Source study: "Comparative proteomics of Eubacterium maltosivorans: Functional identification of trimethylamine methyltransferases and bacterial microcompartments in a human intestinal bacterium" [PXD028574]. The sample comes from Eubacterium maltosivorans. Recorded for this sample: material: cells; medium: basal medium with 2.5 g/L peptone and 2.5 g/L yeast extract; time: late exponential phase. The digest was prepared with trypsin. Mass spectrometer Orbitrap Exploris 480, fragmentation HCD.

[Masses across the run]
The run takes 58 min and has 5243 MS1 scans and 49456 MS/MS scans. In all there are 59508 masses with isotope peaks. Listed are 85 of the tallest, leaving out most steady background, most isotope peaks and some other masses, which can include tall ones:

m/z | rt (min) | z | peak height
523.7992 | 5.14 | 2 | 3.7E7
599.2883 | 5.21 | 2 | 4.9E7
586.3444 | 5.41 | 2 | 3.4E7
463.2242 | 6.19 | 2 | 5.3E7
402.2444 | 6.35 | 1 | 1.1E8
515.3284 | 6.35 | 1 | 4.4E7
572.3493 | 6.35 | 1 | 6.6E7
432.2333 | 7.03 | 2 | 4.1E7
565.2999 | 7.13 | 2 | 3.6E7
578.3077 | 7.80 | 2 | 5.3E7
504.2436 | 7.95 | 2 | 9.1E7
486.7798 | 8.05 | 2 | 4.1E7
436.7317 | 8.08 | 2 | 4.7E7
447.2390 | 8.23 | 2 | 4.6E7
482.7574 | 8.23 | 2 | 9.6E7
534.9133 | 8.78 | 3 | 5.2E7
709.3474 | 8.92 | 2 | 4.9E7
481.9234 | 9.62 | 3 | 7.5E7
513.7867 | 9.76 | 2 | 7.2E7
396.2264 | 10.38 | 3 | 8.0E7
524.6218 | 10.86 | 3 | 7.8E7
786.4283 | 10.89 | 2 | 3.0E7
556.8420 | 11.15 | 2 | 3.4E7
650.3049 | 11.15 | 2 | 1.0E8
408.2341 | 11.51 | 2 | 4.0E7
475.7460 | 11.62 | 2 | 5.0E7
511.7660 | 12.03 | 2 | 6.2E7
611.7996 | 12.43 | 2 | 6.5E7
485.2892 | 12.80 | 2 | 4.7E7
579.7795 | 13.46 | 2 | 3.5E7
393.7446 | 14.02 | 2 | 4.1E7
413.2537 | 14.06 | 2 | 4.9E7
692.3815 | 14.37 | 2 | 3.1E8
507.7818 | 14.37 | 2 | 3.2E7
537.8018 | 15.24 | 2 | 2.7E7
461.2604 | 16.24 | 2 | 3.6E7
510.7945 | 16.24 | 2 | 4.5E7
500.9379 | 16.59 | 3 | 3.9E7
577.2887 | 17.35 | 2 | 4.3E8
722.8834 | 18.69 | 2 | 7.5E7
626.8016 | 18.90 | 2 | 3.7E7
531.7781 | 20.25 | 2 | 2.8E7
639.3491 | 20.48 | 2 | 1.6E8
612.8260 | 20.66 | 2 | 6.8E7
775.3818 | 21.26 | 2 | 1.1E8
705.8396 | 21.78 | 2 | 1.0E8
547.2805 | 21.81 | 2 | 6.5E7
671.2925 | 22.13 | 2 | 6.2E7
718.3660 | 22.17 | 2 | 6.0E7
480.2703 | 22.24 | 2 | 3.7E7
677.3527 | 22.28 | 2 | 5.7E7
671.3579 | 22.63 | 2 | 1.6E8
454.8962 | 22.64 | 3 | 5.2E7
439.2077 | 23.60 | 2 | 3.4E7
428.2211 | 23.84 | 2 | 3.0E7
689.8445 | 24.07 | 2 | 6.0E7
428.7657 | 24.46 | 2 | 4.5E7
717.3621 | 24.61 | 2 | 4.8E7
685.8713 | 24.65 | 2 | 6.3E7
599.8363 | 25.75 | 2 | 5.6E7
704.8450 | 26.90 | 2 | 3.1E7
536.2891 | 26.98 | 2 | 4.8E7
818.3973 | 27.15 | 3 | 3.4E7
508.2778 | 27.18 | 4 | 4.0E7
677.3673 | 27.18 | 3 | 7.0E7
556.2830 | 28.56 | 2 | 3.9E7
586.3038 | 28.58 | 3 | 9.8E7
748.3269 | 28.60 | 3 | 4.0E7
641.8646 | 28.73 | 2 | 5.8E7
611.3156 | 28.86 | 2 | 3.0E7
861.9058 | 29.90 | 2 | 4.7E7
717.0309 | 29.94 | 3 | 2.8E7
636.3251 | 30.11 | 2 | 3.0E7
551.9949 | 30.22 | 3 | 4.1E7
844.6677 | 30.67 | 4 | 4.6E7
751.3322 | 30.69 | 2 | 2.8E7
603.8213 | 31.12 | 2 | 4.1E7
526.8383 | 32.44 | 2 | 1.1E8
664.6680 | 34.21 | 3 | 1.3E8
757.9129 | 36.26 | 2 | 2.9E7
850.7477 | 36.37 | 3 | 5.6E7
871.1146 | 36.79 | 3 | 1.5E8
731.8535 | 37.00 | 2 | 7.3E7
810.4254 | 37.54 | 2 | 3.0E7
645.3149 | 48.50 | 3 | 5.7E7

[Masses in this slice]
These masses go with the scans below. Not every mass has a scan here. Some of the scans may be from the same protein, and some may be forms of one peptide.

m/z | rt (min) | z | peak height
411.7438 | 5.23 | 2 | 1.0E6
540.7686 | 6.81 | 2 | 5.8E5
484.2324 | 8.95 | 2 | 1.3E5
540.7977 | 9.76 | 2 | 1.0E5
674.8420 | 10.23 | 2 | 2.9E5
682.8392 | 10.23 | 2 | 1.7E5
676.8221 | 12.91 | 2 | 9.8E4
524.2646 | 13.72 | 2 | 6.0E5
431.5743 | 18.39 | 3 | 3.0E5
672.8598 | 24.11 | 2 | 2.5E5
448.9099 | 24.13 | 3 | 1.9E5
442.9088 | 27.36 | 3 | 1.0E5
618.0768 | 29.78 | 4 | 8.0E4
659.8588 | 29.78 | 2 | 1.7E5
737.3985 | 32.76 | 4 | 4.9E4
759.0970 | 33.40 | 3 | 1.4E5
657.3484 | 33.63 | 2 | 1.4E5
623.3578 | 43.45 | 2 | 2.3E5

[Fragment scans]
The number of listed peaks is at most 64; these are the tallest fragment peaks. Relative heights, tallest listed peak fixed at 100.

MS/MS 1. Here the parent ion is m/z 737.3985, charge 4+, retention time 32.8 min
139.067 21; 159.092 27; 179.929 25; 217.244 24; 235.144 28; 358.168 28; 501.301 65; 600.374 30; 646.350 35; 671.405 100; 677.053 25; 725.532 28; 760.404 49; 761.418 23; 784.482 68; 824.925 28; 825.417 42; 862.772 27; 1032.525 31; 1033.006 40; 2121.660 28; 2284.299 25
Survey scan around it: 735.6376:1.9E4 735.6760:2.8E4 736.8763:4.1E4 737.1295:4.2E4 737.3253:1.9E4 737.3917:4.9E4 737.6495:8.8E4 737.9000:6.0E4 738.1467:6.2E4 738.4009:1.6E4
ID: VKQELTEHNLVVEEWGGDVIAVPVSAK
Match confidence: probable, 90%
Alternative assignments: none in contention
Peak identities: 501.301 y5 | 671.405 y7 +AV | 784.482 y8 +I | 646.350 b11^2+ | 760.404 b13^2+ +VE | 824.925 b14^2+ +E | 159.092 immonium W

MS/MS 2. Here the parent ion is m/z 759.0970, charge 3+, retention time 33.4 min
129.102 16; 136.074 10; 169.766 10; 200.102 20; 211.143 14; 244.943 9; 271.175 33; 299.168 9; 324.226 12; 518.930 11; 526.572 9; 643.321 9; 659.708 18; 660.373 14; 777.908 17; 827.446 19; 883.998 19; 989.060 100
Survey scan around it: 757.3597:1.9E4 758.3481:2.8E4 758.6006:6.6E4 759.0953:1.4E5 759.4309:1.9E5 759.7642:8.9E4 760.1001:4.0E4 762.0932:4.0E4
ID: AAGVPIIVAINKIDKEGANPER
Match confidence: probable, 90%
Alternative assignments: none in contention
Peak identities: 643.321 y6 | 777.908 y14^2+ | 827.446 y15^2+ +V | 883.998 y16^2+ +I | 989.060 y18^2+ +PI | 200.102 b3 +AAG | 299.168 b4 +V | 271.175 a4 | 211.143 internal PI | 324.226 internal PII

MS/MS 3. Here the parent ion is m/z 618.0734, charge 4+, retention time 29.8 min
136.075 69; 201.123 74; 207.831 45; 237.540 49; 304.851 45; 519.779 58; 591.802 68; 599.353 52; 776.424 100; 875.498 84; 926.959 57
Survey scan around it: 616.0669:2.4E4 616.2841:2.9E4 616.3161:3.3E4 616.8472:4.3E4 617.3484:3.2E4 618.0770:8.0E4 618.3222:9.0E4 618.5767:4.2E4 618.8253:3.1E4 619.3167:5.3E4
ID: EVFKIPNGSMIAGSYVTDGKISR
Match confidence: uncertain, 60%
Alternative assignments: none in contention
Peak identities: 776.424 y7 | 875.498 y8 +V | 519.779 y9^2+ +Y | 591.802 y11^2+ +GS | 926.959 y18^2+ | 599.353 b5-18 | 201.123 a2 | 136.075 immonium Y

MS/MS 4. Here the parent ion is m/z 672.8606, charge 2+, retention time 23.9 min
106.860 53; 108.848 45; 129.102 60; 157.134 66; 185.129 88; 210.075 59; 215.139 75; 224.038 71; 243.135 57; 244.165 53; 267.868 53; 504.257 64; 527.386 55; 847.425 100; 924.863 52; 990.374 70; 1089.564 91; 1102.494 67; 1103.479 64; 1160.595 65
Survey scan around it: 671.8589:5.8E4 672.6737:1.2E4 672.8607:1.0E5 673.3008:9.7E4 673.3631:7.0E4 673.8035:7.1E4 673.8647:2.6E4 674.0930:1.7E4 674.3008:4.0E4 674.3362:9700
ID: ALAEILTEHGYK
Match confidence: probable, 90%
Alternative assignments: none in contention
Peak identities: 504.257 y4 | 847.425 y7 +LTE | 1089.564 y9 +EI | 1160.595 y10 +A | 185.129 b2 +AL | 129.102 y1-18 | 157.134 a2

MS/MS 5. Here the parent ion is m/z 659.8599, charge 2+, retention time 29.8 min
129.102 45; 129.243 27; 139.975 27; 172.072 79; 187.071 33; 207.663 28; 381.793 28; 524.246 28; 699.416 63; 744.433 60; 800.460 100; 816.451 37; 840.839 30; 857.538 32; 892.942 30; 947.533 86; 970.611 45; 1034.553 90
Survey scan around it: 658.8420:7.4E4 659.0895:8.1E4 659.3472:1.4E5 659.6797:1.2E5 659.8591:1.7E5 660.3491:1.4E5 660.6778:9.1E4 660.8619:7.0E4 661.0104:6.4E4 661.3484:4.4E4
ID: GNLSFTSINLPR
Match confidence: probable, 90%
Alternative assignments: none in contention
Peak identities: 699.416 y6 | 800.460 y7 +T | 947.533 y8 +F | 172.072 b2 +GN

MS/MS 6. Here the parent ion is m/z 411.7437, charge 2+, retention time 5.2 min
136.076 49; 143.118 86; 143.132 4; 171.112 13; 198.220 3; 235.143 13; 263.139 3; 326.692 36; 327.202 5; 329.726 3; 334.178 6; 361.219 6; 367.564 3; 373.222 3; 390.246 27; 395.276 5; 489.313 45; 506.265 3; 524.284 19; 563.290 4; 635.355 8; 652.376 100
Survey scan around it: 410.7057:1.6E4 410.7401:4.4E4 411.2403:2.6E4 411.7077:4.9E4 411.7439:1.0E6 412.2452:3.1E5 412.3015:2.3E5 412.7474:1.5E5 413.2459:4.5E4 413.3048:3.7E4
ID: GIYVSRK
Match confidence: probable, 90%
Alternative assignments: none in contention
Peak identities: 390.246 y3 +SRK | 489.313 y4 +V | 652.376 y5 +Y | 326.692 y5^2+ | 171.112 b2 +GI | 334.178 b3 +Y | 373.222 y3-17 | 635.355 y5-17 | 143.118 a2 | 235.143 internal YV-28 | 263.139 internal YV | 136.076 immonium Y

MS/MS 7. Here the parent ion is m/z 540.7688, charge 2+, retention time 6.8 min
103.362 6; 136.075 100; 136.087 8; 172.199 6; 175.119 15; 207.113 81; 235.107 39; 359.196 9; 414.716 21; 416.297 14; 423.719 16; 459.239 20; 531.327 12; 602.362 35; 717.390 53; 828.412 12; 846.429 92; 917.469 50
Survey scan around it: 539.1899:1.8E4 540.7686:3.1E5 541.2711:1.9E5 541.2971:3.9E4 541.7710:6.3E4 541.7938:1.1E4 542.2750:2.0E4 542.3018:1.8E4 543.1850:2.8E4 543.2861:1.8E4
ID: YAEDADLKR
Match confidence: secure, 99%
Alternative assignments: none in contention
Peak identities: 175.119 y1 +R | 416.297 y3 +LK | 531.327 y4 +D | 602.362 y5 +A | 717.390 y6 +D | 359.196 y6^2+ | 846.429 y7 +E | 423.719 y7^2+ | 917.469 y8 +A | 459.239 y8^2+ | 235.107 b2 +YA | 828.412 y7-18 | 414.716 y7-18^2+ | 207.113 a2 | 136.075 immonium Y

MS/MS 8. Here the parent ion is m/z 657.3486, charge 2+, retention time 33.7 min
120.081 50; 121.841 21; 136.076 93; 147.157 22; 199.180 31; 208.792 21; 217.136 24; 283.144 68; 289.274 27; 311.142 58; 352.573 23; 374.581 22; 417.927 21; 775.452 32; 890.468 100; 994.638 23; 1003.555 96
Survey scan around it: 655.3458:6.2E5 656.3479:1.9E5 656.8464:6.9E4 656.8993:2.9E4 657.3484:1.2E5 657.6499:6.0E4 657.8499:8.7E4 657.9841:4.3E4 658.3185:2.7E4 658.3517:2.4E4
ID: YFIDNYILPR
Match confidence: probable, 85%
Alternative assignments: none in contention
Peak identities: 775.452 y6 | 890.468 y7 +D | 1003.555 y8 +I | 311.142 b2 +YF | 283.144 a2 | 120.081 immonium F | 136.076 immonium Y

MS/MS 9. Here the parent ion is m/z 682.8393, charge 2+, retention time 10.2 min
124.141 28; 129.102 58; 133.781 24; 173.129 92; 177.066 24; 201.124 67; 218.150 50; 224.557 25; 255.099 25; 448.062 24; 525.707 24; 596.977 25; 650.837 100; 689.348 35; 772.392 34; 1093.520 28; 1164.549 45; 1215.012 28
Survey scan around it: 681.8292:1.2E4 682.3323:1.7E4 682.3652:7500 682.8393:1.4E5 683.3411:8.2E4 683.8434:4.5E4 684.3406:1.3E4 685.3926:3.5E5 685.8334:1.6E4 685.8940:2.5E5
ID: TVAEKM[Oxidation]DIQDAK
Match confidence: probable, 90%
Alternative assignments: none in contention
Peak identities: 218.150 y2 +AK | 689.348 y6 | 1093.520 y9 +EKM[Oxidation] | 1164.549 y10 +A | 201.124 b2 +TV | 129.102 y1-18 | 173.129 a2 | 650.837 prec-64^2+

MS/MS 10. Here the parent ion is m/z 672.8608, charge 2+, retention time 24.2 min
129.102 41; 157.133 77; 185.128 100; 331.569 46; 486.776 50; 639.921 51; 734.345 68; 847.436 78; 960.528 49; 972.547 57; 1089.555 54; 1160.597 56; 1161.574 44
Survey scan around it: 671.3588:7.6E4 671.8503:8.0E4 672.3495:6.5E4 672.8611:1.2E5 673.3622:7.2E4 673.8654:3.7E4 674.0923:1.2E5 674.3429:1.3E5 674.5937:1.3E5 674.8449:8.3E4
The same precursor as scan 4 and at about the same time. Shared peaks include that scan's b2, y7, y9 and y10.
ID: ALAEILTEHGYK
Match confidence: probable, 90%
Alternative assignments: none in contention
Peak identities: 734.345 y6 | 847.436 y7 +L | 960.528 y8 +I | 1089.555 y9 +E | 1160.597 y10 +A | 185.128 b2 +AL | 129.102 y1-18 | 157.133 a2

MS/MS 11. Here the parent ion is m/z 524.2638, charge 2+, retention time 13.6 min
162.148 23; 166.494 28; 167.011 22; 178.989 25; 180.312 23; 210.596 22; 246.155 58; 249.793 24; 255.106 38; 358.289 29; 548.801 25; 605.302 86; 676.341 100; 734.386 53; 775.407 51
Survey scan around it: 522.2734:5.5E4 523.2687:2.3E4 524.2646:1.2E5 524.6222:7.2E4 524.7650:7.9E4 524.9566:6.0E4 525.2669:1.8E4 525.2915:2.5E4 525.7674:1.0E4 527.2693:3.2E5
ID: NGTVAPFDAR
Match confidence: probable, 90%
Alternative assignments: none in contention
Peak identities: 246.155 y2 +AR | 605.302 y5 +PFD | 676.341 y6 +A | 775.407 y7 +V | 255.106 b3-18

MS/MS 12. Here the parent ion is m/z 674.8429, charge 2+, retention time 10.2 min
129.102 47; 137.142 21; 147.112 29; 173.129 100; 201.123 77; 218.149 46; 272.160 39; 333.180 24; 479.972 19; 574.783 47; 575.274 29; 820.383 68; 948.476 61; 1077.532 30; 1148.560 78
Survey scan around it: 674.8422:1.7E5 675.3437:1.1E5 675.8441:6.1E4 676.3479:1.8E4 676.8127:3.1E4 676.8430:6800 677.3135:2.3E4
Against scan 9, this peptide measures about 15.99 Da lighter. Recurring here: scan 9's b2 and y2. Moved by the same mass: scan 9's y9 to 1077.532, y10 to 1148.560.
ID: TVAEKMDIQDAK
Match confidence: secure, 99%
Alternative assignments: none in contention
Peak identities: 147.112 y1 +K | 218.149 y2 +A | 333.180 y3 +D | 820.383 y7 | 948.476 y8 +K | 1077.532 y9 +E | 1148.560 y10 +A | 574.783 y10^2+ | 201.123 b2 +TV | 272.160 b3 +A | 129.102 y1-18 | 173.129 a2

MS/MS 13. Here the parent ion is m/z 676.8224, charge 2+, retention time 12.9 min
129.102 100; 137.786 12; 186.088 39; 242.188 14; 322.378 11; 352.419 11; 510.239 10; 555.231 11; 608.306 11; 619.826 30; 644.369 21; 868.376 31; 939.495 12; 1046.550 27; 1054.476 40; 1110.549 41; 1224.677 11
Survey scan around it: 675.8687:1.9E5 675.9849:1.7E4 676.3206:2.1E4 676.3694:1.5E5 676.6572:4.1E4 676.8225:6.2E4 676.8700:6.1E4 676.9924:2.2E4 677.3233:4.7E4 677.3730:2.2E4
ID: ANISVSGESMTEK
Match confidence: probable, 90%
Alternative assignments: none in contention
Peak identities: 868.376 y8 | 1054.476 y10 +SV | 186.088 b2 +AN | 129.102 y1-18

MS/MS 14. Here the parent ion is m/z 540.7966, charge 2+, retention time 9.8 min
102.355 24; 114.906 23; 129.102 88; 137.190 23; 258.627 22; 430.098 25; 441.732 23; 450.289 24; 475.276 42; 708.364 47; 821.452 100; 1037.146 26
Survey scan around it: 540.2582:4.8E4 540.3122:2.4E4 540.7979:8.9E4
ID: MKIEEFRK
Match confidence: secure, 99%
Alternative assignments: none in contention
Peak identities: 450.289 y3 +FRK | 708.364 y5 +EE | 821.452 y6 +I | 475.276 y7^2+ +K | 129.102 y1-18

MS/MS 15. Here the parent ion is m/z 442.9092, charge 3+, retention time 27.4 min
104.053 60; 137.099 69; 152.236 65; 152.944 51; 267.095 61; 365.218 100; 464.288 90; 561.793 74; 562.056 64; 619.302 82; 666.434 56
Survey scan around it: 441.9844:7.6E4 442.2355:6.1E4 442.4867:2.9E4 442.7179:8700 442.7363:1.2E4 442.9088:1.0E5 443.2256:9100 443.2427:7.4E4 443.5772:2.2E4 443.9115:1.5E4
ID: KPTYEMLVAFK
Match confidence: favoured, 75%
Alternative assignments: none in contention
Peak identities: 365.218 y3 +AFK | 464.288 y4 +V | 619.302 b5 | 104.053 immonium M

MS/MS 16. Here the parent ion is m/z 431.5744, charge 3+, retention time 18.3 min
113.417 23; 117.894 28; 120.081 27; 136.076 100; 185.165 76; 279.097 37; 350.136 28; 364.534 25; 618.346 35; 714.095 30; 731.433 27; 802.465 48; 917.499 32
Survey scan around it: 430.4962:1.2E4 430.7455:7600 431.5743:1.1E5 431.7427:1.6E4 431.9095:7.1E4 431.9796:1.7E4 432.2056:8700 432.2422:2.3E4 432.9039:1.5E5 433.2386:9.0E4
ID: VIYDAIEDVKK
Match confidence: probable, 90%
Alternative assignments: none in contention
Peak identities: 618.346 y5 | 731.433 y6 +I | 802.465 y7 +A | 917.499 y8 +D | 185.165 a2 | 279.097 internal YD | 350.136 internal YDA | 136.076 immonium Y

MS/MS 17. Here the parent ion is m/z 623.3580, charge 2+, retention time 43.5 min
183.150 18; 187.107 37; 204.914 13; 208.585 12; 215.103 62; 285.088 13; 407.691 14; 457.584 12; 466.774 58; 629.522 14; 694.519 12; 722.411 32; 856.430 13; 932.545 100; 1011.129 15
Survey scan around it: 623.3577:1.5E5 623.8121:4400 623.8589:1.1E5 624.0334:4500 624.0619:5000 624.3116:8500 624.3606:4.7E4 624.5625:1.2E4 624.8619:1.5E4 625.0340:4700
ID: DVVPLVTDLFK
Match confidence: probable, 90%
Alternative assignments: none in contention
Peak identities: 722.411 y6 | 932.545 y8 +PL | 466.774 y8^2+ | 215.103 b2 +DV | 187.107 a2

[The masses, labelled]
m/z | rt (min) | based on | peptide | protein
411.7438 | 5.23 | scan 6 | GIYVSRK | S-ribosylhomocysteine lyase (A0A4P9C6U7)
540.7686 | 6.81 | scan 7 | YAEDADLKR | Anaerobic ribonucleoside triphosphate reductase (A0A4V1GMG8)
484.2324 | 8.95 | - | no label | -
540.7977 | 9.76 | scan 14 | MKIEEFRK | XRE family transcriptional regulator (A0A4P9C6M6)
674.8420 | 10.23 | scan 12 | TVAEKMDIQDAK | Electron transfer flavoprotein subunit alpha/FixB family protein (A0A4P9CCM2)
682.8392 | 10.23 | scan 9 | TVAEKM[Oxidation]DIQDAK | Electron transfer flavoprotein subunit alpha/FixB family protein (A0A4P9CCM2)
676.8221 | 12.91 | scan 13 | ANISVSGESMTEK | Anaerobic ribonucleoside triphosphate reductase (A0A4V1GMG8)
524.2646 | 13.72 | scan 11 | NGTVAPFDAR | Anaerobic ribonucleoside triphosphate reductase (A0A4V1GMG8)
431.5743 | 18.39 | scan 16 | VIYDAIEDVKK | infB
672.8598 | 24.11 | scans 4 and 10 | ALAEILTEHGYK | XRE family transcriptional regulator (A0A4P9C6M6)
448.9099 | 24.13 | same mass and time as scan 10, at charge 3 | ALAEILTEHGYK | XRE family transcriptional regulator (A0A4P9C6M6)
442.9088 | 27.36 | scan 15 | KPTYEMLVAFK (uncertain) | XRE family transcriptional regulator (A0A4P9C6M6), if the peptide is right
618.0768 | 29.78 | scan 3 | EVFKIPNGSMIAGSYVTDGKISR (uncertain) | infB, if the peptide is right
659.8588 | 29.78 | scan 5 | GNLSFTSINLPR | Anaerobic ribonucleoside triphosphate reductase (A0A4V1GMG8)
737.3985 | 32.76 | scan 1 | VKQELTEHNLVVEEWGGDVIAVPVSAK | infB
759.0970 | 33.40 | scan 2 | AAGVPIIVAINKIDKEGANPER | infB
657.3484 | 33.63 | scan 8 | YFIDNYILPR | Anaerobic ribonucleoside triphosphate reductase (A0A4V1GMG8)
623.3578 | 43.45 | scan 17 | DVVPLVTDLFK | S-ribosylhomocysteine lyase (A0A4P9C6U7)

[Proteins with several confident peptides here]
- Scans 1, 2 and 16: 3 peptides of Translation initiation factor IF-2 (infB, A0A2A5TGH2). These scans cover residues 406-454 and 687-697 of its 806 residues. Scan 3 may belong here too.
- Scans 4, 10 and 14: 2 peptides of XRE family transcriptional regulator (CPZ25_006885, A0A4P9C6M6). These scans cover residues 23-30 and 38-49 of its 87 residues. Scan 15 may belong here too.
- Scans 5, 7, 8, 11 and 13: 5 peptides of Anaerobic ribonucleoside triphosphate reductase (CPZ25_018590, A0A4V1GMG8). These scans cover residues 9-18, 27-39, 111-119, 143-152 and 469-480 of its 774 residues.
- Scans 6 and 17: 2 peptides of S-ribosylhomocysteine lyase (CPZ25_007310, A0A4P9C6U7). These scans cover residues 17-23 and 97-107 of its 159 residues.